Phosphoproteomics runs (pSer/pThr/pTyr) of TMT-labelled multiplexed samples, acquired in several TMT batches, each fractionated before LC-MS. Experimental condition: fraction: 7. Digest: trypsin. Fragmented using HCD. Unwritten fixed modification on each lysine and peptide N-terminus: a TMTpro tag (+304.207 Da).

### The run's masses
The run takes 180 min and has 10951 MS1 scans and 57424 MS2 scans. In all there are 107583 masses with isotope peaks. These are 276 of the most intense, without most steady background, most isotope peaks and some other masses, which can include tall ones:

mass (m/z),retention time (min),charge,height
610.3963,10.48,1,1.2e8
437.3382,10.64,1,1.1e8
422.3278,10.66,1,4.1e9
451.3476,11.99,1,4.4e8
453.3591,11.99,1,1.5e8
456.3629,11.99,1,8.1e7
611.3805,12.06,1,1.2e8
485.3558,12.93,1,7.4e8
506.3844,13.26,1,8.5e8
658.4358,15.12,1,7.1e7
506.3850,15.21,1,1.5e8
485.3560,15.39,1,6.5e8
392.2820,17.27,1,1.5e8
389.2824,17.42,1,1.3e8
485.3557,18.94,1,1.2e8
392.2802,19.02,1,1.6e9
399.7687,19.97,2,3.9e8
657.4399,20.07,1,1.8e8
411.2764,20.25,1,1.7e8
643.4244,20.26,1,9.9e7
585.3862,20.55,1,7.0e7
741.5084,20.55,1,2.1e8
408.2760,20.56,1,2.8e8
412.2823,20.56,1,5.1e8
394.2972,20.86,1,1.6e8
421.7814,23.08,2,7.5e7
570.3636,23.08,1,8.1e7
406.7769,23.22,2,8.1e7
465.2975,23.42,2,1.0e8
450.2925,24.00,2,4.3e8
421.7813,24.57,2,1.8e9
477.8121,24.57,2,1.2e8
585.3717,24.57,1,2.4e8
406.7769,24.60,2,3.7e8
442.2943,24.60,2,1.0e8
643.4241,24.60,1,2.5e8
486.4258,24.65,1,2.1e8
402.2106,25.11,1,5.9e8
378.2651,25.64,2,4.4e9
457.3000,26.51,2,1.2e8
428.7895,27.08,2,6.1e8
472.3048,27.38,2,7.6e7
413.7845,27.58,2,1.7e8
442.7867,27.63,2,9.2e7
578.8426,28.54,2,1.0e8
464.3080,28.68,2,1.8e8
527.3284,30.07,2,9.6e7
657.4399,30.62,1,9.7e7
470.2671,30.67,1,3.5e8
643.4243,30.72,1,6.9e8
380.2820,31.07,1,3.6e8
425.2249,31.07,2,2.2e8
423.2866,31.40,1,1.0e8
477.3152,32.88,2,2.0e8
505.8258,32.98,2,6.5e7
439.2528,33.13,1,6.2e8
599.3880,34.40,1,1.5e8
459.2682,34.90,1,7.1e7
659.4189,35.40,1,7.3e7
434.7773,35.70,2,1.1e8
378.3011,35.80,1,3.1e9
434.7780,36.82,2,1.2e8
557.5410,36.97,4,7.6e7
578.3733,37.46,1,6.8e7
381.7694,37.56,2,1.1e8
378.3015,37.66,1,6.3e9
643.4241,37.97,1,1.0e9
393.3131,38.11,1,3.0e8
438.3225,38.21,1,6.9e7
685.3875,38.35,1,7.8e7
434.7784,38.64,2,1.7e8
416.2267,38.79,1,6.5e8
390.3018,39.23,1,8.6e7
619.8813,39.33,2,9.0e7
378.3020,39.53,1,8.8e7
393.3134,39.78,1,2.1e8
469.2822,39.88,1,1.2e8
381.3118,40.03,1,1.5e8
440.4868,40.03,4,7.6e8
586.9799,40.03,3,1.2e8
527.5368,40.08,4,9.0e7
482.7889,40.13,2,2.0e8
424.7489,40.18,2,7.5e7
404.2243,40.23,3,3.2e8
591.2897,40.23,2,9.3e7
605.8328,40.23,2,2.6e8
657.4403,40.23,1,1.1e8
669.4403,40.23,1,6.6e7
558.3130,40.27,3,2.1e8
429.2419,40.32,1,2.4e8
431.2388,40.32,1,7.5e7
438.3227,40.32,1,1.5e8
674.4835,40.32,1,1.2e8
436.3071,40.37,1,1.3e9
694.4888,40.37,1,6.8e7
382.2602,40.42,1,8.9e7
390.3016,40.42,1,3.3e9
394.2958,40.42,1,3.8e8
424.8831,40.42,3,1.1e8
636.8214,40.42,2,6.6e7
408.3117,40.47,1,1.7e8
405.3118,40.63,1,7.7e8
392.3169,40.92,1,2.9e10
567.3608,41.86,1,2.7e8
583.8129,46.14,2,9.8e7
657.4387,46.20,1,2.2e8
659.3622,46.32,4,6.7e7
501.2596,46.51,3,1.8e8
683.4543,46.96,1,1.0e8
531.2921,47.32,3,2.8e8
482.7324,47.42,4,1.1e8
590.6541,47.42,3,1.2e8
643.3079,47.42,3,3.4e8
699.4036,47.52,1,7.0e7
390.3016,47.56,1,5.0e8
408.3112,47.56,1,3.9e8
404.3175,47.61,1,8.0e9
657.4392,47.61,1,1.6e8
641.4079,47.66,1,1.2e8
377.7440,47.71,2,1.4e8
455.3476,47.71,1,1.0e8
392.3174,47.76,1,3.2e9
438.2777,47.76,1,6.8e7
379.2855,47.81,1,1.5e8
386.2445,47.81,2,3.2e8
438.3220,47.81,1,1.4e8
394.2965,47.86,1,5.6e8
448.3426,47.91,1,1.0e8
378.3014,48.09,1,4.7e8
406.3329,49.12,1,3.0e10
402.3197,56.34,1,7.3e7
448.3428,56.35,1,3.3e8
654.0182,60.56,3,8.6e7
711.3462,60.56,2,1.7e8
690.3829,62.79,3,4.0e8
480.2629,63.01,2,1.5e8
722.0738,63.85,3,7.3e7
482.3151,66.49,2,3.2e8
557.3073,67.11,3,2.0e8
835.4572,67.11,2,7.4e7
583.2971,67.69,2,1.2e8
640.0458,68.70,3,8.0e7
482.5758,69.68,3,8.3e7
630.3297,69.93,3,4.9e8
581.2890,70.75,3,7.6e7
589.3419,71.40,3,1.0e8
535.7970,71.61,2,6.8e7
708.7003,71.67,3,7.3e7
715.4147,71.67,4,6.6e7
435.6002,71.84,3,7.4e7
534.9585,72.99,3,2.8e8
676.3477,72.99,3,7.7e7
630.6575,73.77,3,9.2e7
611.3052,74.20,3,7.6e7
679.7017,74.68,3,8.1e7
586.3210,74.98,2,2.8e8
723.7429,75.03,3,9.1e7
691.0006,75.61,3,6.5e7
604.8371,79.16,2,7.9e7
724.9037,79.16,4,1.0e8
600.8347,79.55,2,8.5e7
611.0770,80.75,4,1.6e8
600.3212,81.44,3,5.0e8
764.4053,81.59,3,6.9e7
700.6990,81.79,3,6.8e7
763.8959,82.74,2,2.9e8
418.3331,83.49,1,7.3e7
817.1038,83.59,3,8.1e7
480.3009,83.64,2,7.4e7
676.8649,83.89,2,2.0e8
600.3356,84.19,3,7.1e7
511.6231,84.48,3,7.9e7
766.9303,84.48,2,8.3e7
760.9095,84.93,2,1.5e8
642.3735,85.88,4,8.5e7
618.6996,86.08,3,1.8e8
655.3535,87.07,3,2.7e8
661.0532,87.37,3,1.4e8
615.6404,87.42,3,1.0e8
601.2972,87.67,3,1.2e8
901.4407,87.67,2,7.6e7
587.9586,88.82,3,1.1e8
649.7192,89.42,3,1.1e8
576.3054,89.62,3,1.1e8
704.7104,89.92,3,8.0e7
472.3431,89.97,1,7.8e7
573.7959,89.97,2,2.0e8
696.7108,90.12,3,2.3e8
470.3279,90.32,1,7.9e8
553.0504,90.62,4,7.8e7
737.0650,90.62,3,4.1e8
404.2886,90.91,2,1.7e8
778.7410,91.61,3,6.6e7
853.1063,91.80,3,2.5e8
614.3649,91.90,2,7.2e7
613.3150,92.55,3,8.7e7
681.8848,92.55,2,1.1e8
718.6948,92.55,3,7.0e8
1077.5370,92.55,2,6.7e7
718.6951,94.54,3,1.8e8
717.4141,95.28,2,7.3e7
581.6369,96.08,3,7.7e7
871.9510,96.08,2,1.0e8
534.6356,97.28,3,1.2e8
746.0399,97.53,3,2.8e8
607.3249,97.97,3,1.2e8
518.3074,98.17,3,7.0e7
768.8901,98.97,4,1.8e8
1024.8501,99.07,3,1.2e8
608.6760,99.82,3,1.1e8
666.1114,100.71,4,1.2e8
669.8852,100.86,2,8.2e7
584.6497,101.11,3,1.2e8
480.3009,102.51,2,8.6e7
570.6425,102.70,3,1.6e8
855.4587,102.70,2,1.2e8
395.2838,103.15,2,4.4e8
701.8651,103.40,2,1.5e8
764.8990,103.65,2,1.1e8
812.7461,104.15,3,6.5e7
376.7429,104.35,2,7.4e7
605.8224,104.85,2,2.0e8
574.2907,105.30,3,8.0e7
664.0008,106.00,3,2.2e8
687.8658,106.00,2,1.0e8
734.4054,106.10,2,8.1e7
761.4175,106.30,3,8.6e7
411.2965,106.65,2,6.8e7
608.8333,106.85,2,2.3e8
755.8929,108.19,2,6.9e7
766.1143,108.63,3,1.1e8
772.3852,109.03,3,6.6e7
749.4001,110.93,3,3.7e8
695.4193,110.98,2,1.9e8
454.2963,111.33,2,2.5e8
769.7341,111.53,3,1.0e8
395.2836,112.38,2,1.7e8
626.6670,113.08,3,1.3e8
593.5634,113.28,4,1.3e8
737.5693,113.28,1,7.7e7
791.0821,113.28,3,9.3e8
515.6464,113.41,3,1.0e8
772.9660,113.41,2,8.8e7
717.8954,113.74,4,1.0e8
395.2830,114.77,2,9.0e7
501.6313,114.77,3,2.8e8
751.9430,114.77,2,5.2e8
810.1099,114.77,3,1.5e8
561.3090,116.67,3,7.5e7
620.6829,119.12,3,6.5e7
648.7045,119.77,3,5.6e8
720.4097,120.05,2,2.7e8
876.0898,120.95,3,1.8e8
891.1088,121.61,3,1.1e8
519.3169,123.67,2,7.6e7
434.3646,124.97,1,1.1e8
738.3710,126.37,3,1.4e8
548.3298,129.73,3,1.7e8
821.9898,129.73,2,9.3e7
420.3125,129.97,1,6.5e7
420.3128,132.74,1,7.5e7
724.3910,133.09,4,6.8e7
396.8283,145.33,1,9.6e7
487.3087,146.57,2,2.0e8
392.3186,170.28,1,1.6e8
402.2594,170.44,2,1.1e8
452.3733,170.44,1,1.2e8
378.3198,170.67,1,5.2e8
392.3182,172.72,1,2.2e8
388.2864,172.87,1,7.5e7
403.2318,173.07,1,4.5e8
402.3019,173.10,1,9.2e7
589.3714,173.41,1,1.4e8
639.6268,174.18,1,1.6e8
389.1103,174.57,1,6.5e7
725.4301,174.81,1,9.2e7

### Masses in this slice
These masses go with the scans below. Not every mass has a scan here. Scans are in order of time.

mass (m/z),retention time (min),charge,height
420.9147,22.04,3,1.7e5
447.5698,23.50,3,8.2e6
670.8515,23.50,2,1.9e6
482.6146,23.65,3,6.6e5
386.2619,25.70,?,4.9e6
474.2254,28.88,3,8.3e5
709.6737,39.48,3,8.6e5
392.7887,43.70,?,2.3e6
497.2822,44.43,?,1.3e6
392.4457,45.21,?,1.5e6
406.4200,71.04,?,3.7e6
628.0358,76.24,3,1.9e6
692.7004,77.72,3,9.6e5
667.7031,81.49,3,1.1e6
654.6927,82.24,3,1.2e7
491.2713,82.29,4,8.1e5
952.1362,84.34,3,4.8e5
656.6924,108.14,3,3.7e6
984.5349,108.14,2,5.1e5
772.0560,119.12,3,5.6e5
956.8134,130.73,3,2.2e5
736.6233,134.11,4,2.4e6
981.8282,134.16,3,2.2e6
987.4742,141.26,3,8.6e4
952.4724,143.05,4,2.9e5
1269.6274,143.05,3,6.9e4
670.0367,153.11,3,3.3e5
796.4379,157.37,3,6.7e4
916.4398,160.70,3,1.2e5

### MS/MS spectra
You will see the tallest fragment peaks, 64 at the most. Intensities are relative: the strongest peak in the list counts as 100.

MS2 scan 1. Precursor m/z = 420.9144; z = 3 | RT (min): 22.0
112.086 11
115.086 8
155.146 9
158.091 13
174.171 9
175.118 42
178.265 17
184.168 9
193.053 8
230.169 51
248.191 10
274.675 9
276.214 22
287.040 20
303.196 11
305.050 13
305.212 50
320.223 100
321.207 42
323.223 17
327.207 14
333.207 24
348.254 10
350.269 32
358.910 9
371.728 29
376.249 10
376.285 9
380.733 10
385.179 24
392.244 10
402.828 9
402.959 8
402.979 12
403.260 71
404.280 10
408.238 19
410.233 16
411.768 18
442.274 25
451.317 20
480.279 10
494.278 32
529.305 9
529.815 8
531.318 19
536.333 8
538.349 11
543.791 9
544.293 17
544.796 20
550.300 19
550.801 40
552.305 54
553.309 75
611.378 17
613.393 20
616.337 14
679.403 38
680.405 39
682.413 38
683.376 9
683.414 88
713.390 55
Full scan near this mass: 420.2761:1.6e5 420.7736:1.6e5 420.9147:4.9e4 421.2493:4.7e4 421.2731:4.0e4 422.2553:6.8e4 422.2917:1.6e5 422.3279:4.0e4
Peaks accounted for: 112.086: R-NH3 immonium, 158.091: y1-NH3, 175.118: y1, 274.675: b2^2, 305.212: cleaved tag, 392.244: b1, 410.233: b5^2, 442.274: y4, 494.278: b7^2, 529.305: y5, 531.318: b2-NH3, 616.337: y6, 713.390: y7
Peptide: SRPSSPAVR (firm)

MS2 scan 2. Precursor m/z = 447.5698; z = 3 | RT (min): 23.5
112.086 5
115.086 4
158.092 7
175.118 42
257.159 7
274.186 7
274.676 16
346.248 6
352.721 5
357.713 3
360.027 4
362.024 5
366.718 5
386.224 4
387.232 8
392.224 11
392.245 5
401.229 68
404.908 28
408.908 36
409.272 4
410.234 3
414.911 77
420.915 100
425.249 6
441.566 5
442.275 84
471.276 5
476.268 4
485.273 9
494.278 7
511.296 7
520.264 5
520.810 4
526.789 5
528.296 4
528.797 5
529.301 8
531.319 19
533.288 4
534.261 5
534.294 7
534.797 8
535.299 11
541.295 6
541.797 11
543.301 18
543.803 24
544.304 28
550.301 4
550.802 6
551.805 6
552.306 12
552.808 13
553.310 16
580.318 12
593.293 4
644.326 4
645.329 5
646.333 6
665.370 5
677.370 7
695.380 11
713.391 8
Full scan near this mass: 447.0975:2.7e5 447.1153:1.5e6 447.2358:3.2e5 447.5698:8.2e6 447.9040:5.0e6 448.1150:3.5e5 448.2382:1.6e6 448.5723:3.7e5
Compared with scan 1, the neutral mass is about 79.97 Da heavier. Recurring here: scan 1's b1, b2^2, y1 and y4. Shifted by that mass, divided by the ion's charge: scan 1's b7^2 to 534.261.
Peaks accounted for: 112.086: R-NH3 immonium, 158.092: y1-NH3, 175.118: y1, 257.159: y2-NH3, 274.186: y2, 274.676: b2^2, 357.713: b4-H2O^2, 366.718: b4^2, 392.245: b1, 401.229: b5-H3PO4^2, 414.911: precursor-H3PO4^3, 425.249: y4-NH3, 441.566: precursor-H2O^3, 442.275: y4, 485.273: b7-H3PO4^2, 511.296: y5-H3PO4, 531.319: b2-NH3, 534.261: b7^2, 695.380: y7-H3PO4
Peptide: SRPSS[Phospho]PAVR (good); or SRPS[Phospho]SPAVR (speculative)

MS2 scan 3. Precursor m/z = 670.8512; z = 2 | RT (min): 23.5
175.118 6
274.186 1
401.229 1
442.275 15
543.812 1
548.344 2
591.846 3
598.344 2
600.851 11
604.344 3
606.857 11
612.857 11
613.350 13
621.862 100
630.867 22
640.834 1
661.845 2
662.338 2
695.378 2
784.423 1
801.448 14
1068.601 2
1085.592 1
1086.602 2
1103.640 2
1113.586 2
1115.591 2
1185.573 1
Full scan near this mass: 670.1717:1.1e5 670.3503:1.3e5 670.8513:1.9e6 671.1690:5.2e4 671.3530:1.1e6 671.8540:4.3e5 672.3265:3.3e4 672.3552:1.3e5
Same neutral mass as scan 2, in a different charge state and at about the same time. Recurring here: that scan's y1, y2 and y4.
Peaks accounted for: 175.118: y1, 274.186: y2, 401.229: b5-H3PO4^2, 442.275: y4, 548.344: b2, 621.862: precursor-H3PO4^2, 661.845: precursor-H2O^2, 662.338: precursor-NH3^2, 695.378: y7-H3PO4, 801.448: b5-H3PO4, 1068.601: b8-H3PO4
Peptide: SRPSS[Phospho]PAVR (good)

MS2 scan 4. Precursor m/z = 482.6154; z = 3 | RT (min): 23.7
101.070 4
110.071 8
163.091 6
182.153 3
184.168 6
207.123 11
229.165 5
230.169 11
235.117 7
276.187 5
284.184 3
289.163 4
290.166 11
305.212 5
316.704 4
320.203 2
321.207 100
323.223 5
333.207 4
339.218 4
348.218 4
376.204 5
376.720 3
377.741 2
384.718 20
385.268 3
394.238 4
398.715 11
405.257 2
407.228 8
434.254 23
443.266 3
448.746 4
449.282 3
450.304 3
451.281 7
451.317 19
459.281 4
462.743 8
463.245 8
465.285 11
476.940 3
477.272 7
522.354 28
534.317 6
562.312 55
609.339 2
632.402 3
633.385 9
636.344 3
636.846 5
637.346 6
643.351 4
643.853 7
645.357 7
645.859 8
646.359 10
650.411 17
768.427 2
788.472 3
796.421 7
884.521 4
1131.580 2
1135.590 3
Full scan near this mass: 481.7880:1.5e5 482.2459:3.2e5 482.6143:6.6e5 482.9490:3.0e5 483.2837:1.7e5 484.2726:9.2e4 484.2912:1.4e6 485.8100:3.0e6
Peaks accounted for: 101.070: Q immonium, 110.071: H immonium, 305.212: cleaved tag, 394.238: y4^2, 398.715: b4^2, 434.254: b1, 451.317: y1, 462.743: b5^2, 463.245: b5^2 M+1, 476.940: precursor-NH3^3, 522.354: y2, 534.317: a2, 562.312: b2, 632.402: y3-H2O, 633.385: y3-NH3, 650.411: y3, 768.427: a4, 796.421: b4, 884.521: y5
Peptide: EQPHQAK (firm)

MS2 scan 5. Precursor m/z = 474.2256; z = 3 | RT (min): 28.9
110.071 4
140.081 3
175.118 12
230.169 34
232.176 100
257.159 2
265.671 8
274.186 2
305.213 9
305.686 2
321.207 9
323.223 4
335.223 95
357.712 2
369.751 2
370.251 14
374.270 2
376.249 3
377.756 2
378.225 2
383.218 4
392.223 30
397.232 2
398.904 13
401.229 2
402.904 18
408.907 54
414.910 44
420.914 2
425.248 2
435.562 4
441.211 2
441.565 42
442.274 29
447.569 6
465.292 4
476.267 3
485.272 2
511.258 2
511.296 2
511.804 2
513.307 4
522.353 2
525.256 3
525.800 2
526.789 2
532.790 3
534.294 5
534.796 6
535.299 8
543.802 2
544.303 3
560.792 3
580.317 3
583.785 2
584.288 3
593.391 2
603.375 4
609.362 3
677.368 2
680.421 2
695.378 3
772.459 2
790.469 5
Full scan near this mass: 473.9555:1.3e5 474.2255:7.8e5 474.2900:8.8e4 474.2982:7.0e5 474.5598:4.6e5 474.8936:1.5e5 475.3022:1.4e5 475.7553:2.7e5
Compared with scan 3, this peptide measures about 79.97 Da heavier. The peaks in common include scan 3's y1, y2 and y4.
Peaks accounted for: 175.118: y1, 257.159: y2-NH3, 265.671: b2-H3PO4^2, 274.186: y2, 305.213: cleaved tag, 357.712: b4-H3PO4^2, 425.248: y4-NH3, 441.211: b5-H3PO4^2, 441.565: precursor-H3PO4^3, 442.274: y4, 511.296: y5-H3PO4, 525.256: b7-H3PO4^2, 695.378: y7-H3PO4
Peptide: S[Phospho]RPSS[Phospho]PAVR (tentative)

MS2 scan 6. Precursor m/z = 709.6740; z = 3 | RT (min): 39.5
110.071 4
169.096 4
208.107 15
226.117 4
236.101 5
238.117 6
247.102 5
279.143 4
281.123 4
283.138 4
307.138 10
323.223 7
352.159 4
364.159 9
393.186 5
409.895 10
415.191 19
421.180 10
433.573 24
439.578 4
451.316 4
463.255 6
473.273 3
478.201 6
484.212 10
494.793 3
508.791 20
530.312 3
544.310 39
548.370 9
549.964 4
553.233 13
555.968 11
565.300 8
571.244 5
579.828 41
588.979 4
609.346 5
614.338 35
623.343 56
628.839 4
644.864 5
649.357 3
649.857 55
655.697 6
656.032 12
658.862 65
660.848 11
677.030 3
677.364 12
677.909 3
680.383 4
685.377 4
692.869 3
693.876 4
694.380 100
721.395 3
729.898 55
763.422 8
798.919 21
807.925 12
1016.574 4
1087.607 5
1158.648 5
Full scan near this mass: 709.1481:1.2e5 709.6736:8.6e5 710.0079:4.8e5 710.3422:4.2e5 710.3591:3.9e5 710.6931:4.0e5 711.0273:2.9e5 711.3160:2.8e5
Peaks accounted for: 169.096: int PA, 226.117: int PAG, 247.102: y4, 283.138: int PAGG, 415.191: y6, 473.273: b7^2, 484.212: y7-H3PO4, 508.791: b8^2, 544.310: b9^2, 571.244: y8-H3PO4, 579.828: b10^2, 614.338: b11-H2O^2, 623.343: b11^2, 649.857: b12-H2O^2, 658.862: b12^2, 685.377: b13-H2O^2, 694.380: b13^2, 729.898: b14^2, 807.925: b16-H3PO4^2, 1016.574: b8, 1087.607: b9, 1158.648: b10
Peptide: RPAASSAAAASAAASS[Phospho]PAGGGG (good); or RPAASSAAAASAAAS[Phospho]SPAGGGG (speculative)

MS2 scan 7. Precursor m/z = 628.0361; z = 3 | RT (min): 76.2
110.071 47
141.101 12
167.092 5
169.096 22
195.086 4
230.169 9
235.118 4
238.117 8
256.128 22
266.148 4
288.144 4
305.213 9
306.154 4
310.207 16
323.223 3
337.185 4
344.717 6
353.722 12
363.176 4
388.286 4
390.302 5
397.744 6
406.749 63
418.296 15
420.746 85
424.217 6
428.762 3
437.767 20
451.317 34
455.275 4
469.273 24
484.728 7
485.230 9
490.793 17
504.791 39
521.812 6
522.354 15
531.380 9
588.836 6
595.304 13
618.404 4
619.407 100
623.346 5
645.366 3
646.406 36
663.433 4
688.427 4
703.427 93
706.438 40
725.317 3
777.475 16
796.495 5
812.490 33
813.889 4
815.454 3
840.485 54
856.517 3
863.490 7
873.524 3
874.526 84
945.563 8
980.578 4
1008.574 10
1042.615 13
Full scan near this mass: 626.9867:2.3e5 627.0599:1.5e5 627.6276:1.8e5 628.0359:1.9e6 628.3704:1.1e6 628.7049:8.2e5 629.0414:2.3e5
Peaks accounted for: 110.071: H immonium, 141.101: int PA-CO, 167.092: int GH-CO, 169.096: int PA, 195.086: int GH, 235.118: int HP, 238.117: int PAS-H2O, 256.128: int PAS, 266.148: int PAP, 305.213: cleaved tag, 306.154: int HPA, 310.207: y3^2, 337.185: int PAPA, 344.717: y4-H2O^2, 353.722: y4^2, 363.176: int GHPA, 390.302: a1, 418.296: b1, 420.746: b5^2, 424.217: int PAPAS, 428.762: y6-H2O^2, 437.767: y6^2, 451.317: y1, 469.273: b6^2, 504.791: b7^2, 521.812: y8^2, 522.354: y2, 531.380: b2, 588.836: b9^2, 619.407: y3, 623.346: b10-H2O^2, 646.406: b3, 688.427: y4-H2O, 703.427: b4, 706.438: y4, 777.475: y5, 812.490: a5, 840.485: b5, 856.517: y6-H2O, 874.526: y6, 945.563: y7, 980.578: a7, 1008.574: b7, 1042.615: y8
Peptide: LLDGHPAPASPAK (firm)

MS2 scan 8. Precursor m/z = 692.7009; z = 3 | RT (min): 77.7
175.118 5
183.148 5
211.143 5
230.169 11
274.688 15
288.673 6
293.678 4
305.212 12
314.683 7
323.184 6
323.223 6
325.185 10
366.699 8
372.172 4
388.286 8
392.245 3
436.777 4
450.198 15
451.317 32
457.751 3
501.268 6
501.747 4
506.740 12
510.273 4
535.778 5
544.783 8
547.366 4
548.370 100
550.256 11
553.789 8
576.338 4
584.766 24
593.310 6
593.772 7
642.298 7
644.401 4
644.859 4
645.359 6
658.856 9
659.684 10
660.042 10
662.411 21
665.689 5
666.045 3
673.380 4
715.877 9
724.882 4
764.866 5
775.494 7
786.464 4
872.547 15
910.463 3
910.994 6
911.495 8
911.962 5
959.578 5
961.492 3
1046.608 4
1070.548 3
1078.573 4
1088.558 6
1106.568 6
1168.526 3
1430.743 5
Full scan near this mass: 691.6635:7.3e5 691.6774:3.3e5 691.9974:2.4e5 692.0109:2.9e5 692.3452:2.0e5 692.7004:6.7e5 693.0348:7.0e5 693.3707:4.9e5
Peaks accounted for: 183.148: int PL-CO, 211.143: int PL, 274.688: y2^2, 288.673: b2^2, 305.212: cleaved tag, 323.184: b3-H3PO4^2, 325.185: int PLN, 366.699: b4-H3PO4^2, 372.172: b3^2, 436.777: y5^2, 450.198: b5-H2O^2, 451.317: y1, 506.740: b6-H2O^2, 510.273: b7-H3PO4^2, 548.370: y2, 550.256: b7-H2O^2, 553.789: b8-H3PO4^2, 576.338: b2, 593.772: b8-H2O^2, 642.298: b9-H2O^2, 644.401: y3-H2O, 645.359: b3-H3PO4, 658.856: b10-H3PO4^2, 660.042: precursor-H3PO4^3, 662.411: y3, 715.877: b11-H3PO4^2, 764.866: b11^2, 775.494: y4, 872.547: y5, 959.578: y6, 1046.608: y7, 1106.568: b8-H3PO4, 1430.743: b11-H3PO4
Peptide: RDS[Phospho]SSLSSPLNPK (firm)

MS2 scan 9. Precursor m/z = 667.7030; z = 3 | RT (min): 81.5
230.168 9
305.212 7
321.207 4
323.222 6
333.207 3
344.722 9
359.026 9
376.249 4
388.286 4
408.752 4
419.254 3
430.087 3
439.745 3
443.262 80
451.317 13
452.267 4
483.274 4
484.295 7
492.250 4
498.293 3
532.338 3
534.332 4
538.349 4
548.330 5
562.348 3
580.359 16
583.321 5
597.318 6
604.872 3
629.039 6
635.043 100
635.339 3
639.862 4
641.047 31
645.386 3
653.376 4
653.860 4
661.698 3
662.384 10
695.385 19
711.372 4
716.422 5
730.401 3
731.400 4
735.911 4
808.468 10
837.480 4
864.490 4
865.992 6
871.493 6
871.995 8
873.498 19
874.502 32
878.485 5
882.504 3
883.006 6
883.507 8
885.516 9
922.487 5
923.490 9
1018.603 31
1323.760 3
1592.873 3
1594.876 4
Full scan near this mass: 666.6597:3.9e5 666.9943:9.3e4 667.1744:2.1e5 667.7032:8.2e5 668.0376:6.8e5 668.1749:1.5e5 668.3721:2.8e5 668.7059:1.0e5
Peaks accounted for: 305.212: cleaved tag, 344.722: b3^2, 408.752: b4^2, 419.254: b1, 443.262: b5-H3PO4^2, 451.317: y1, 492.250: b5^2, 532.338: b2, 548.330: b7-H3PO4^2, 562.348: y2-H2O, 580.359: y2, 597.318: b7^2, 604.872: b8-H3PO4^2, 635.043: precursor-H3PO4^3, 653.860: b8^2, 661.698: precursor-H2O^3, 662.384: b9-H3PO4^2, 695.385: y3, 711.372: b9^2, 808.468: y4, 885.516: b5-H3PO4, 1018.603: y6, 1323.760: b9-H3PO4
Peptide: NLRQS[Phospho]PLIDEK (firm)

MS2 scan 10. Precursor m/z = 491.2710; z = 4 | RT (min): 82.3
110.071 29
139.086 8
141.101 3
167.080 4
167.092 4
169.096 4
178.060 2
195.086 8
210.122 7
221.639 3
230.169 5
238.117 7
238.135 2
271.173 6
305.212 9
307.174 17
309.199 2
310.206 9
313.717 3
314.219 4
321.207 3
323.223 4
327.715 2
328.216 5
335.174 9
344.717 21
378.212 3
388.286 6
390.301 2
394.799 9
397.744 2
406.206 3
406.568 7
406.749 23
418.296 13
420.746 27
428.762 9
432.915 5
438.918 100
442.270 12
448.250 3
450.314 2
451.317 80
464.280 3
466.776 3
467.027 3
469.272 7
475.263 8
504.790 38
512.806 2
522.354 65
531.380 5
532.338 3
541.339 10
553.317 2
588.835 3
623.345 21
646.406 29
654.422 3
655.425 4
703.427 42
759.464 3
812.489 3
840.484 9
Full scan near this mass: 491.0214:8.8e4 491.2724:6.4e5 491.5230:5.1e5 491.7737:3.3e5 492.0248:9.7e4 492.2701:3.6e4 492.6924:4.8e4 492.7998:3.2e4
Compared with scan 7, the neutral mass is about 79.97 Da heavier. The peaks in common include scan 7's b5, b5^2, b6^2, b7^2, b9^2, y1, y2 and y3^2.
Peaks accounted for: 110.071: H immonium, 141.101: int PA-CO, 167.092: int GH-CO, 169.096: int PA, 195.086: int GH, 305.212: cleaved tag, 310.206: y3^2, 344.717: y4-H3PO4^2, 390.301: a1, 418.296: b1, 420.746: b5^2, 428.762: y6-H3PO4^2, 451.317: y1, 464.280: y7-H3PO4^2, 466.776: precursor-H3PO4^4, 467.027: precursor-H3PO4^4 M+1, 469.272: b6^2, 504.790: b7^2, 512.806: y8-H3PO4^2, 522.354: y2, 531.380: b2, 553.317: b8^2, 588.835: b9^2, 623.345: b10-H3PO4^2, 646.406: b3, 703.427: b4, 759.464: y5-H3PO4, 812.489: a5, 840.484: b5
Peptide: LLDGHPAPAS[Phospho]PAK (firm)

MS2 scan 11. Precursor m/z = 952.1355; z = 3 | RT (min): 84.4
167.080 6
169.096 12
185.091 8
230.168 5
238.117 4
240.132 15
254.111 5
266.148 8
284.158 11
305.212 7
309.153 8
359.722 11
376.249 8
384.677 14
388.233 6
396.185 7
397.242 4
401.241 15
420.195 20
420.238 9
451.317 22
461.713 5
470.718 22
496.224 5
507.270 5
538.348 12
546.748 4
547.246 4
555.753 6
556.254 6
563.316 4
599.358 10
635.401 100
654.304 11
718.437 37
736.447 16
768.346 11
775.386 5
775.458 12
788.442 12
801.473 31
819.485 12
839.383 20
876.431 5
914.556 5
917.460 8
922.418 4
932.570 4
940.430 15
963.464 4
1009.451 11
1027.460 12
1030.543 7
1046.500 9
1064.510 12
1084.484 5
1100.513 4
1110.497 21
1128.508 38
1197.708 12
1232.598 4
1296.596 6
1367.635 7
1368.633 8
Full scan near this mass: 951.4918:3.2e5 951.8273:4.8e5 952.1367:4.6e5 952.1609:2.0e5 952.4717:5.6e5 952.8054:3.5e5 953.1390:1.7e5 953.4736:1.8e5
Peaks accounted for: 167.080: int SP-H2O, 169.096: int PA, 185.091: int SP, 240.132: int PAA, 266.148: int PSV-H2O, 284.158: int PSV, 305.212: cleaved tag, 359.722: y4-H3PO4^2, 397.242: int PSVL, 420.238: b1, 451.317: y1, 507.270: b2, 538.348: y2, 635.401: y3, 654.304: b3, 718.437: y4-H3PO4, 768.346: b4, 775.386: b5-CH4SO, 819.485: y5-H3PO4, 839.383: b5, 876.431: b6-CH4SO, 917.460: y5, 922.418: b6-H2O, 932.570: y6-H3PO4, 940.430: b6, 963.464: b7-CH4SO, 1009.451: b7-H2O, 1027.460: b7, 1030.543: y6, 1064.510: b8-CH4SO, 1100.513: a8, 1110.497: b8-H2O, 1128.508: b8, 1232.598: b10-CH4SO, 1296.596: b10, 1367.635: b11, 1368.633: b11 M+1
Peptide: DSM[Oxidation]NATSTPAASSPSVLTT[Phospho]PSK (fair); or DSM[Oxidation]NATSTPAASSPSVLT[Phospho]TPSK (speculative)

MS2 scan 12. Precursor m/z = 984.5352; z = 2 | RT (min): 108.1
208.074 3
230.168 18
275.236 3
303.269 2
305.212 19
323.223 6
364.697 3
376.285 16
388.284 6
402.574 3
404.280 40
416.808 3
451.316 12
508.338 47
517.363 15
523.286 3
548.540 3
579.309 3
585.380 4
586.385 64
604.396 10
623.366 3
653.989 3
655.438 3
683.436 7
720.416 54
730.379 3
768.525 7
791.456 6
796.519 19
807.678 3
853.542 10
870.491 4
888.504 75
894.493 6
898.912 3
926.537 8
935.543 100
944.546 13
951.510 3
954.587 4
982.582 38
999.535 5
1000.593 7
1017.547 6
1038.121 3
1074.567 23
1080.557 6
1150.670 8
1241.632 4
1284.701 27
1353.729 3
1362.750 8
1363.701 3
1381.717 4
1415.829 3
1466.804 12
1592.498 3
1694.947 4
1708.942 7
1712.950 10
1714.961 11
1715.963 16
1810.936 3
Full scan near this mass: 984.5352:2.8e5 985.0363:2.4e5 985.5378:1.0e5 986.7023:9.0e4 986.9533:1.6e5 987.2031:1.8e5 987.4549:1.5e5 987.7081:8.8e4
Peaks accounted for: 305.212: cleaved tag, 376.285: a1, 404.280: b1, 451.316: y1, 508.338: y2, 517.363: b2, 586.385: b3-H3PO4, 623.366: y3, 683.436: b4-H3PO4, 720.416: y4, 791.456: y5, 796.519: b5-H3PO4, 853.542: b6-H3PO4, 870.491: y6-H2O, 888.504: y6, 894.493: b5, 935.543: precursor-H3PO4^2, 951.510: b6, 982.582: b7-H3PO4, 999.535: y7-H2O, 1017.547: y7, 1074.567: y8, 1080.557: b7, 1150.670: b9-H3PO4, 1284.701: y10, 1353.729: y11-H3PO4, 1362.750: b11-H3PO4, 1466.804: y12-H3PO4
Peptide: VLS[Phospho]PIGEPAPDGK (firm)

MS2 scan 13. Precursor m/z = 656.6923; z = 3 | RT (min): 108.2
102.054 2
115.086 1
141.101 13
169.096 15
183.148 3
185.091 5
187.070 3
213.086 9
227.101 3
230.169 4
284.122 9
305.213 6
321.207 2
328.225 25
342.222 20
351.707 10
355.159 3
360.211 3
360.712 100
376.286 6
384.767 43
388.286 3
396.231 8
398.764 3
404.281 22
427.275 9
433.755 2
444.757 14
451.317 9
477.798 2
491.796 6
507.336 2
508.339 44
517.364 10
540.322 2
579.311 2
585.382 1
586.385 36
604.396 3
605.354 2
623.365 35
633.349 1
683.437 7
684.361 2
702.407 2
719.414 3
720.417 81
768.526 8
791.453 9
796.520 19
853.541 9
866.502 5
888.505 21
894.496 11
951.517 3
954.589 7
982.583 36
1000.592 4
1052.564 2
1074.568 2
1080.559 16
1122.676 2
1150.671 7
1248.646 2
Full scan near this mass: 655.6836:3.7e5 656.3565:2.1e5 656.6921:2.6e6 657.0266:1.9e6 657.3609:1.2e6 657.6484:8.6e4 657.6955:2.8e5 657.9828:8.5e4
Same neutral mass as scan 12, in a different charge state and at about the same time. Shared peaks include that scan's b7, y1, y2, y3, y4, y5, y6 and y8.
Peaks accounted for: 102.054: E immonium, 141.101: int PA-CO, 169.096: int PA, 185.091: int PD-CO, 187.070: int GE, 213.086: int PD, 227.101: int EP, 284.122: int GEP, 305.213: cleaved tag, 351.707: y4-H2O^2, 355.159: int GEPA, 360.712: y4^2, 376.286: a1, 396.231: y5^2, 404.281: b1, 444.757: y6^2, 451.317: y1, 508.339: y2, 517.364: b2, 586.385: b3-H3PO4, 605.354: y3-H2O, 623.365: y3, 683.437: b4-H3PO4, 684.361: b3, 702.407: y4-H2O, 720.417: y4, 791.453: y5, 796.520: b5-H3PO4, 853.541: b6-H3PO4, 866.502: a5, 888.505: y6, 894.496: b5, 951.517: b6, 982.583: b7-H3PO4, 1052.564: a7, 1074.568: y8, 1080.559: b7, 1150.671: b9-H3PO4, 1248.646: b9
Peptide: VLS[Phospho]PIGEPAPDGK (firm)

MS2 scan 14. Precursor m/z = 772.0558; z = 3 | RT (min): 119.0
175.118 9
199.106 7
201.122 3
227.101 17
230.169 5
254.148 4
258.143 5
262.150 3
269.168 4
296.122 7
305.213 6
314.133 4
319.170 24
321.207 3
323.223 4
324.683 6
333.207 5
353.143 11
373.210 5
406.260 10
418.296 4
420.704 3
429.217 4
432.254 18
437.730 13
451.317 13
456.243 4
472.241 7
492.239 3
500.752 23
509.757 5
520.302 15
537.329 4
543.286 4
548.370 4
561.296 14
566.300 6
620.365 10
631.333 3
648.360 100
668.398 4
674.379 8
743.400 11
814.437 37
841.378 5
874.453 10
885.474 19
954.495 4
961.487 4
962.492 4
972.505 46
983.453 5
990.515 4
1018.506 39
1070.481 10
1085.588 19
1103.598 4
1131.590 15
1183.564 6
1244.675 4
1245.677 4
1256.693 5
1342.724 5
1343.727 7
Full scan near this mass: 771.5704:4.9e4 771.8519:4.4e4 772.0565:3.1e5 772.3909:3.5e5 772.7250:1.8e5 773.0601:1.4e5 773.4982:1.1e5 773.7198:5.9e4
Peaks accounted for: 175.118: y1, 199.106: int PE-CO, 201.122: int LS, 227.101: int PE, 258.143: int SGL, 262.150: y2, 296.122: int PES-H2O, 305.213: cleaved tag, 314.133: int PES, 319.170: y3, 406.260: b1, 432.254: y4, 520.302: b2, 543.286: y5-H2O, 561.296: y5, 620.365: a3, 631.333: b3-NH3, 648.360: b3, 674.379: y6, 743.400: y7-H3PO4, 814.437: y8-H3PO4, 841.378: y7, 874.453: b5, 885.474: y9-H3PO4, 961.487: b6, 962.492: b6 M+1, 972.505: y10-H3PO4, 983.453: y9, 990.515: a7, 1018.506: b7, 1070.481: y10, 1085.588: y11-H3PO4, 1103.598: a8, 1131.590: b8, 1183.564: y11, 1244.675: b9, 1245.677: b9 M+1, 1342.724: y14-H3PO4, 1343.727: y14-H3PO4 M+1
Peptide: TNQPESGLLSAAS[Phospho]LEIGSR (firm)

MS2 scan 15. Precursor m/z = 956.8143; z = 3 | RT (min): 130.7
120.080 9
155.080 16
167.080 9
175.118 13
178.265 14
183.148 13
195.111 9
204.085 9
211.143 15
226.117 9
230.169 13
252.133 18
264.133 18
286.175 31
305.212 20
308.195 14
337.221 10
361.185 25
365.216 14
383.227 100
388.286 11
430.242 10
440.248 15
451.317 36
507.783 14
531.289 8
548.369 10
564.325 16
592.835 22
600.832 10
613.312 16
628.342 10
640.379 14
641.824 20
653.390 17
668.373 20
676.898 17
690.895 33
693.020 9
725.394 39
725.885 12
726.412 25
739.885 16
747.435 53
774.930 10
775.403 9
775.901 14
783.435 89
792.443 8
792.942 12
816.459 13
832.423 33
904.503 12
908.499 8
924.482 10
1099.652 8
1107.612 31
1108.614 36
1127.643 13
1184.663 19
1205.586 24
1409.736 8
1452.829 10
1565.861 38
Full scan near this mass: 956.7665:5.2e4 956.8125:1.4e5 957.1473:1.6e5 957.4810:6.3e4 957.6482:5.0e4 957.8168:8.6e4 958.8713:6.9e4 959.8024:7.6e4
Peaks accounted for: 155.080: int GP, 183.148: int PL-CO, 195.111: int PP, 211.143: int PL, 252.133: int GPP, 286.175: y3, 305.212: cleaved tag, 308.195: int PPL, 365.216: y4-H2O, 383.227: y4, 440.248: y5, 507.783: b7-H3PO4^2, 564.325: b8-H3PO4^2, 592.835: b9-H3PO4^2, 613.312: b8^2, 641.824: b9^2, 690.895: b11-H3PO4^2, 726.412: b12-H3PO4^2, 739.885: b11^2, 747.435: y8, 775.403: b12^2, 775.901: b12^2 M+1, 783.435: b13-H3PO4^2, 816.459: y9-H3PO4, 832.423: b13^2, 1107.612: y12-H3PO4, 1108.614: y12-H3PO4 M+1, 1127.643: b8-H3PO4, 1184.663: b9-H3PO4, 1205.586: y12, 1565.861: b13-H3PO4
Peptide: S[Phospho]RPTSQALGPVANPPPS[Phospho]PPLGPPLG (tentative); or SRPTS[Phospho]QALGPVANPPPS[Phospho]PPLGPPLG (speculative); or SRPT[Phospho]SQALGPVANPPPS[Phospho]PPLGPPLG (speculative)

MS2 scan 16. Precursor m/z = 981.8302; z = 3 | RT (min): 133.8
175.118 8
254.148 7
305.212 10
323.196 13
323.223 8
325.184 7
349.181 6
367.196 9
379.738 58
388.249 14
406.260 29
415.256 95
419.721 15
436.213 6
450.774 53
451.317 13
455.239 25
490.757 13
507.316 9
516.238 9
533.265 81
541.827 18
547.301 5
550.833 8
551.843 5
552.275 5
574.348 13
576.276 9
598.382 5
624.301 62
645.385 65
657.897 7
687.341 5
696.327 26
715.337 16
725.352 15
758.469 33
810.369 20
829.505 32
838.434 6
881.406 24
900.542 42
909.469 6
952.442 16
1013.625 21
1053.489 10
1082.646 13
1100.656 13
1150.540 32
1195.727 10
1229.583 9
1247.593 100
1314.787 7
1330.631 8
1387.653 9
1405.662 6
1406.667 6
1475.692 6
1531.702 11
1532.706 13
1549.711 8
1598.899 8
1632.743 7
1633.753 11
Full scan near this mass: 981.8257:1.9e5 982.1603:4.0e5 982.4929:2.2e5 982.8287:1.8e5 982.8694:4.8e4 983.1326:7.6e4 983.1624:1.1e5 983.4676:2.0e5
Peaks accounted for: 175.118: y1, 305.212: cleaved tag, 349.181: y3, 367.196: int PPTA, 406.260: b1, 436.213: y4, 516.238: y5-NH3, 533.265: y5, 552.275: int PPTAAN, 574.348: b3, 624.301: y12^2, 645.385: b4, 696.327: y6, 758.469: b5, 810.369: y7, 829.505: b6, 881.406: y8, 900.542: b7, 952.442: y9, 1013.625: b8, 1053.489: y10, 1082.646: b9-H2O, 1100.656: b9, 1150.540: y11, 1195.727: b10-H2O, 1229.583: y12-H2O, 1247.593: y12, 1314.787: b11, 1330.631: y13-H3PO4, 1387.653: y14-H3PO4, 1531.702: y16-H3PO4, 1532.706: y16-H3PO4 M+1, 1598.899: b15-H3PO4, 1632.743: y17-H3PO4, 1633.753: y17-H3PO4 M+1
Peptide: TPAALAALSLTGSGT[Phospho]PPTAANYPSSSR (tentative); or TPAALAALSLTGS[Phospho]GTPPTAANYPSSSR (tentative)

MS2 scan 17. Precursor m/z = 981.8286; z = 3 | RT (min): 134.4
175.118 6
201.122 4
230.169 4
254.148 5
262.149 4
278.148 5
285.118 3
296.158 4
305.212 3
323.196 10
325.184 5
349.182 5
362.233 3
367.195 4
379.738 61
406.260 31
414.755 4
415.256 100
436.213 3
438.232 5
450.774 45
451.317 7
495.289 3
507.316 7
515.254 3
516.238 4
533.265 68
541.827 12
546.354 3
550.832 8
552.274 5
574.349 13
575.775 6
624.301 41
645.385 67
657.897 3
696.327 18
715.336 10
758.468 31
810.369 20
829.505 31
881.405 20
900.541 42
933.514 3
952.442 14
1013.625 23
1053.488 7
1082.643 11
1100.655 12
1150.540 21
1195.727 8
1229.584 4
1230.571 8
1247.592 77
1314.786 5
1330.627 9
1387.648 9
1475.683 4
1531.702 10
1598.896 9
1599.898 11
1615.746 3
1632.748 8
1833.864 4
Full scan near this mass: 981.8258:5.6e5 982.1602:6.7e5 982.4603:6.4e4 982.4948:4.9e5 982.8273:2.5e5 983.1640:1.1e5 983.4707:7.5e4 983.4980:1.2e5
Peaks accounted for: 175.118: y1, 201.122: int LS, 262.149: y2, 278.148: int PPT-H2O, 296.158: int PPT, 305.212: cleaved tag, 349.182: y3, 367.195: int PPTA, 406.260: b1, 436.213: y4, 438.232: int PPTAA, 495.289: int PAALAA, 515.254: y5-H2O, 516.238: y5-NH3, 533.265: y5, 546.354: a3, 552.274: int PPTAAN, 574.349: b3, 575.775: y11^2, 624.301: y12^2, 645.385: b4, 696.327: y6, 758.468: b5, 810.369: y7, 829.505: b6, 881.405: y8, 900.541: b7, 952.442: y9, 1013.625: b8, 1053.488: y10, 1082.643: b9-H2O, 1100.655: b9, 1150.540: y11, 1195.727: b10-H2O, 1229.584: y12-H2O, 1230.571: y12-NH3, 1247.592: y12, 1314.786: b11, 1330.627: y13-H3PO4, 1387.648: y14-H3PO4, 1531.702: y16-H3PO4, 1598.896: b15-H3PO4, 1599.898: b15-H3PO4 M+1, 1632.748: y17-H3PO4
Peptide: TPAALAALSLTGSGT[Phospho]PPTAANYPSSSR (good); or TPAALAALSLTGS[Phospho]GTPPTAANYPSSSR (speculative)

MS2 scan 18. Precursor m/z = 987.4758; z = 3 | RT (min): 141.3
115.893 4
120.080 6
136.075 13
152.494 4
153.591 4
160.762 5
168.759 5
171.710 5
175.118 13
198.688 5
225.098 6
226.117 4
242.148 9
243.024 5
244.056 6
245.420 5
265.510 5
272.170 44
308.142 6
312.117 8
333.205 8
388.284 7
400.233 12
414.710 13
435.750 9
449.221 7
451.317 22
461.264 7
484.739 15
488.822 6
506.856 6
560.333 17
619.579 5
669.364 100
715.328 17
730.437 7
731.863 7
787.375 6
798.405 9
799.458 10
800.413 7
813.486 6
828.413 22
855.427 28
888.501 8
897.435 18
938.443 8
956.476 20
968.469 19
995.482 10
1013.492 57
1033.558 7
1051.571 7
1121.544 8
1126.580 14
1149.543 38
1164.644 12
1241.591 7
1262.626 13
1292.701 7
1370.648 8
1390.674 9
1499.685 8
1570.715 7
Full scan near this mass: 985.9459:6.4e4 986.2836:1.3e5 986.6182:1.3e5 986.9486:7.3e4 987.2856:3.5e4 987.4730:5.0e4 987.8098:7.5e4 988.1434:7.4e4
Peaks accounted for: 136.075: Y immonium, 175.118: y1, 242.148: int LQ, 272.170: y2, 461.264: b2-H3PO4, 560.333: b3-H3PO4, 669.364: y7, 715.328: b4, 730.437: b5-H3PO4, 798.405: y8, 800.413: a5, 828.413: b5, 855.427: y9, 888.501: b7-H3PO4, 897.435: b6-H2O, 956.476: y10, 968.469: b7-H2O, 995.482: y11-H2O, 1013.492: y11, 1051.571: b8-H3PO4, 1121.544: a8, 1126.580: y12, 1149.543: b8, 1164.644: b9-H3PO4, 1262.626: b9, 1292.701: b10-H3PO4, 1370.648: y14, 1390.674: b10, 1499.685: y15, 1570.715: y16
Peptide: SS[Phospho]VGLSAYLQAEEDLGTGEPGSGVPR (fair); or S[Phospho]SVGLSAYLQAEEDLGTGEPGSGVPR (speculative)

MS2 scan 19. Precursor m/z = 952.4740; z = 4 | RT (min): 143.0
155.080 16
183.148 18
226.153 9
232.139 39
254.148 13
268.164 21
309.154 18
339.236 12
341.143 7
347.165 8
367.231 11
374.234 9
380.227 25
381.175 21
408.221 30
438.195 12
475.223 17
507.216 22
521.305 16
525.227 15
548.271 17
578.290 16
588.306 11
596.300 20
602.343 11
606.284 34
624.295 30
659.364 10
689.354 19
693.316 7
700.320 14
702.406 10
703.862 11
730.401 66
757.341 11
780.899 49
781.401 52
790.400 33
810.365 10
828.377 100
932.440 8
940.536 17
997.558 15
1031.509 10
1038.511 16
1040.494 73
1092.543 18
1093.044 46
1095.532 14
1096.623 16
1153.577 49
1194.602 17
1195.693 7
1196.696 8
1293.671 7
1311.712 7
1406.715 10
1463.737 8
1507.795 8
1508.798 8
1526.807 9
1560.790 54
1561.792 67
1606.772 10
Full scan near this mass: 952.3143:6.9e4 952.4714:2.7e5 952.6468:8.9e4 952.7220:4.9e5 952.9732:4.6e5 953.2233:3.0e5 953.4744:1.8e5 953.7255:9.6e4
Peaks accounted for: 155.080: int PG, 232.139: y2, 254.148: int VPG, 268.164: int PIG, 309.154: int PGPG, 341.143: int DGAP, 347.165: y3, 367.231: int PIGV, 381.175: int PPGE, 408.221: int PGPGV, 438.195: int PPGEG, 475.223: y4, 521.305: int PGPGVI, 525.227: int PPGEGS, 588.306: y5, 602.343: b3-H3PO4, 659.364: b4-H3PO4, 689.354: y6, 700.320: b3, 703.862: y13^2, 730.401: b5-H3PO4, 757.341: b4, 780.899: y15^2, 781.401: y15^2 M+1, 790.400: y7, 810.365: b5-H2O, 828.377: b5, 940.536: b7-H3PO4, 997.558: b8-H3PO4, 1038.511: b7, 1040.494: y9, 1092.543: y22^2, 1095.532: b8, 1096.623: b9-H3PO4, 1153.577: y10, 1194.602: b9, 1195.693: b10-H3PO4, 1196.696: b10-H3PO4 M+1, 1293.671: b10, 1406.715: y13, 1463.737: y14, 1560.790: y15, 1561.792: y15 M+1
Peptide: S[Phospho]LDGAPIGVVDQSPPGEGSVPGPGVISYTTIQDGR (firm)

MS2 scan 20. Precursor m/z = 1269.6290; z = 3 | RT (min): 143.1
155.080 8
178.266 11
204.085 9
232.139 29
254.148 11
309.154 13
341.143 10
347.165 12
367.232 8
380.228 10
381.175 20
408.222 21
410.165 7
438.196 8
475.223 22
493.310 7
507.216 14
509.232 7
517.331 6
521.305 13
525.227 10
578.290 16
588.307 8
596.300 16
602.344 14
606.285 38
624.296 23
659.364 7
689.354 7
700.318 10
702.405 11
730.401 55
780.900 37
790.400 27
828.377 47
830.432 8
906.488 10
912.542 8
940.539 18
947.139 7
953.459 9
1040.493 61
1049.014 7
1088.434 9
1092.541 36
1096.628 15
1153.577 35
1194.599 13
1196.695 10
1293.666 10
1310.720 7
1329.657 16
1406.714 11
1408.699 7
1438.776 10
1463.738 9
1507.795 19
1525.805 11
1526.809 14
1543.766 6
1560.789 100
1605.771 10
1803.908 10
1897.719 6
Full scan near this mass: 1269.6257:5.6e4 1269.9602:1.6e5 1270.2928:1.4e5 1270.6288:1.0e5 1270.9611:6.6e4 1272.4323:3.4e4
The same neutral mass as scan 19, at another charge and at about the same time. The peaks in common include that scan's y7, y9, y10, y13, y14, y15, y15^2 and y22^2.
Peaks accounted for: 155.080: int PG, 232.139: y2, 254.148: int VPG, 309.154: int PGPG, 341.143: int DGAP, 347.165: y3, 367.232: int PIGV, 381.175: int PPGE, 408.222: int PGPGV, 438.196: int PPGEG, 475.223: y4, 521.305: int PGPGVI, 525.227: int PPGEGS, 588.307: y5, 602.344: b3-H3PO4, 659.364: b4-H3PO4, 689.354: y6, 700.318: b3, 730.401: b5-H3PO4, 780.900: y15^2, 790.400: y7, 828.377: b5, 830.432: y16^2, 940.539: b7-H3PO4, 953.459: y8, 1040.493: y9, 1092.541: y22^2, 1096.628: b9-H3PO4, 1153.577: y10, 1194.599: b9, 1293.666: b10, 1310.720: b11-H3PO4, 1406.714: y13, 1408.699: b11, 1438.776: b12-H3PO4, 1463.738: y14, 1525.805: b13-H3PO4, 1526.809: b13-H3PO4 M+1, 1543.766: y15-NH3, 1560.789: y15, 1605.771: b13-H2O, 1803.908: y18
Peptide: S[Phospho]LDGAPIGVVDQSPPGEGSVPGPGVISYTTIQDGR (good)

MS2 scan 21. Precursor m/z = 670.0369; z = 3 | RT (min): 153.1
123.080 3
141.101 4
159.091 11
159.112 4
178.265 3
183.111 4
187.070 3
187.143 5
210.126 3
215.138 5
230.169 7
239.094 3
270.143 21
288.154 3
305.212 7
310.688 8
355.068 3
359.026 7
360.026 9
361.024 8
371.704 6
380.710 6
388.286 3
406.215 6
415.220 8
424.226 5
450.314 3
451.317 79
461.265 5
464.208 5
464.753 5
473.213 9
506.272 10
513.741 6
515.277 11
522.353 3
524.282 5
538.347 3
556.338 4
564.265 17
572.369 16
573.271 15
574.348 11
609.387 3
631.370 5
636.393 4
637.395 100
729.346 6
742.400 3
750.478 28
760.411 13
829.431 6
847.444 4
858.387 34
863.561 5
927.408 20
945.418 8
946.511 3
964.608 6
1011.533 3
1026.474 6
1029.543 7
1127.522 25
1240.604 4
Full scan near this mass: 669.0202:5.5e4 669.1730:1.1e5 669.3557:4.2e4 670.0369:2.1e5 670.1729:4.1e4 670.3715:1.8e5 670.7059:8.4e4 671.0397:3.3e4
Peaks accounted for: 159.091: W immonium, 187.070: int GE, 187.143: int TL-CO, 215.138: int TL, 270.143: int SVT-H2O, 288.154: int SVT, 305.212: cleaved tag, 310.688: y2-NH3^2, 451.317: y1, 461.265: b2-H3PO4, 574.348: b3-H3PO4, 631.370: b4-H3PO4, 637.395: y2, 729.346: b4, 750.478: y3, 760.411: b5-H3PO4, 847.444: b6-H3PO4, 858.387: b5, 863.561: y4, 927.408: b6-H2O, 945.418: b6, 946.511: b7-H3PO4, 964.608: y5, 1026.474: b7-H2O, 1127.522: b8-H2O, 1240.604: b9-H2O
Peptide: SS[Phospho]LGESVTLLWK (tentative); or S[Phospho]SLGESVTLLWK (tentative)

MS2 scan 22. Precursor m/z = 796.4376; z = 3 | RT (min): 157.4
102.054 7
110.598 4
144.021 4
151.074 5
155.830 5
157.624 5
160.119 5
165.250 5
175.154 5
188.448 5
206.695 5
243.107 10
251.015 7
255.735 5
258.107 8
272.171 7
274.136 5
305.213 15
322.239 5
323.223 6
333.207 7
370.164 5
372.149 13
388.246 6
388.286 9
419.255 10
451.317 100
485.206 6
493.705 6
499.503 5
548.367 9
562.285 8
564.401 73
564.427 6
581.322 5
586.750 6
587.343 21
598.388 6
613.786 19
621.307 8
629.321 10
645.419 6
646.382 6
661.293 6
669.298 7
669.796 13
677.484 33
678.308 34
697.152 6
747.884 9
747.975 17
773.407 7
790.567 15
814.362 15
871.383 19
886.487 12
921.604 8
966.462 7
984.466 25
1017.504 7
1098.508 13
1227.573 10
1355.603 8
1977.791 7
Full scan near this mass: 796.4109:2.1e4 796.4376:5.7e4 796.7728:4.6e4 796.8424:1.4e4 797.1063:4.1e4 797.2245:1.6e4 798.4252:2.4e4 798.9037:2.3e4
Peaks accounted for: 102.054: E immonium, 243.107: int NQ, 258.107: int QE, 305.213: cleaved tag, 372.149: int NQE, 419.255: b1, 451.317: y1, 564.401: y2, 587.343: b3-H3PO4, 677.484: y3, 773.407: b5-H3PO4, 790.567: y4, 814.362: b4, 871.383: b5, 886.487: b6-H3PO4, 966.462: b6-H2O, 984.466: b6, 1098.508: b7, 1355.603: b9
Peptide: NS[Phospho]VEGLNQEIEIIIK (firm)

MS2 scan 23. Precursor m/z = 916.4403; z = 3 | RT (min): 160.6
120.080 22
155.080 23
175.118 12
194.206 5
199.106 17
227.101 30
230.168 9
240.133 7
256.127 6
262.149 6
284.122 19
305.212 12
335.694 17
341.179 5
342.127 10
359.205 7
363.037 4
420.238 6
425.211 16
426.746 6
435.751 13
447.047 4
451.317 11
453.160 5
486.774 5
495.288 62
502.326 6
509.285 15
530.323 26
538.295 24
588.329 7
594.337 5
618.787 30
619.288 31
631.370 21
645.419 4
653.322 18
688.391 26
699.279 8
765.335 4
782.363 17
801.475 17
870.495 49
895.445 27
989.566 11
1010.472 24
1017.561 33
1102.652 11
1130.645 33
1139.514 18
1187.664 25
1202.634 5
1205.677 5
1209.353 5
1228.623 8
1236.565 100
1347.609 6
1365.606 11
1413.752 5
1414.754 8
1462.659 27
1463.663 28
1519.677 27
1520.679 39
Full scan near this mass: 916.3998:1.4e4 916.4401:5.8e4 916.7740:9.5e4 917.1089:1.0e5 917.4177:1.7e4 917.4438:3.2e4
Peaks accounted for: 120.080: F immonium, 155.080: int GP, 175.118: y1, 199.106: int PE-CO, 227.101: int PE, 262.149: y2, 284.122: int GPE, 305.212: cleaved tag, 342.127: int PED, 425.211: y3, 502.326: a2, 530.323: b2, 538.295: y4, 618.787: y10^2, 619.288: y10^2 M+1, 631.370: b3, 653.322: y5, 688.391: b4, 699.279: int PEDLED, 765.335: y6-NH3, 782.363: y6, 801.475: b5, 870.495: b6-H3PO4, 895.445: y7, 1010.472: y8, 1017.561: b7-H3PO4, 1130.645: b8-H3PO4, 1139.514: y9, 1187.664: b9-H3PO4, 1228.623: b8, 1236.565: y10, 1347.609: y11-H2O, 1365.606: y11, 1413.752: b11-H3PO4, 1414.754: b11-H3PO4 M+1, 1462.659: y12, 1463.663: y12 M+1, 1519.677: y13, 1520.679: y13 M+1
Peptide: PQTGLS[Phospho]FLGPEPEDLEDLYSR (firm)

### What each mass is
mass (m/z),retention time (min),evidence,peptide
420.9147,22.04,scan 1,SRPSSPAVR
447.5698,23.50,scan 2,SRPSS[Phospho]PAVR (site uncertain)
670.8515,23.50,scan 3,SRPSS[Phospho]PAVR
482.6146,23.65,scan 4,EQPHQAK
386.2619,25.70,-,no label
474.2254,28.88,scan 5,S[Phospho]RPSS[Phospho]PAVR (uncertain)
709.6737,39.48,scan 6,RPAASSAAAASAAASS[Phospho]PAGGGG (site uncertain)
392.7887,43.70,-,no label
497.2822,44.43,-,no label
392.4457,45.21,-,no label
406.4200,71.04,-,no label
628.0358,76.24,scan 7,LLDGHPAPASPAK
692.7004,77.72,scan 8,RDS[Phospho]SSLSSPLNPK
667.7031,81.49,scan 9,NLRQS[Phospho]PLIDEK
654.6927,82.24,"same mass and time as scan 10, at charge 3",LLDGHPAPAS[Phospho]PAK
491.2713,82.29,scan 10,LLDGHPAPAS[Phospho]PAK
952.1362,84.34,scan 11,DSM[Oxidation]NATSTPAASSPSVLTT[Phospho]PSK (site uncertain)
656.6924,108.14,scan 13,VLS[Phospho]PIGEPAPDGK
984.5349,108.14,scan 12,VLS[Phospho]PIGEPAPDGK
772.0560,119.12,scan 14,TNQPESGLLSAAS[Phospho]LEIGSR
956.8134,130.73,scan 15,S[Phospho]RPTSQALGPVANPPPS[Phospho]PPLGPPLG (site uncertain)
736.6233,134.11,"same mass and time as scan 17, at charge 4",TPAALAALSLTGSGT[Phospho]PPTAANYPSSSR (site uncertain)
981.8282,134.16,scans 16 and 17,TPAALAALSLTGSGT[Phospho]PPTAANYPSSSR (site uncertain)
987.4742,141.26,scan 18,SS[Phospho]VGLSAYLQAEEDLGTGEPGSGVPR (site uncertain)
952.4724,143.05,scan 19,S[Phospho]LDGAPIGVVDQSPPGEGSVPGPGVISYTTIQDGR
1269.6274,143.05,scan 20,S[Phospho]LDGAPIGVVDQSPPGEGSVPGPGVISYTTIQDGR
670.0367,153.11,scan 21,SS[Phospho]LGESVTLLWK (site uncertain)
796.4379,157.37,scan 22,NS[Phospho]VEGLNQEIEIIIK
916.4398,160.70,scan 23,PQTGLS[Phospho]FLGPEPEDLEDLYSR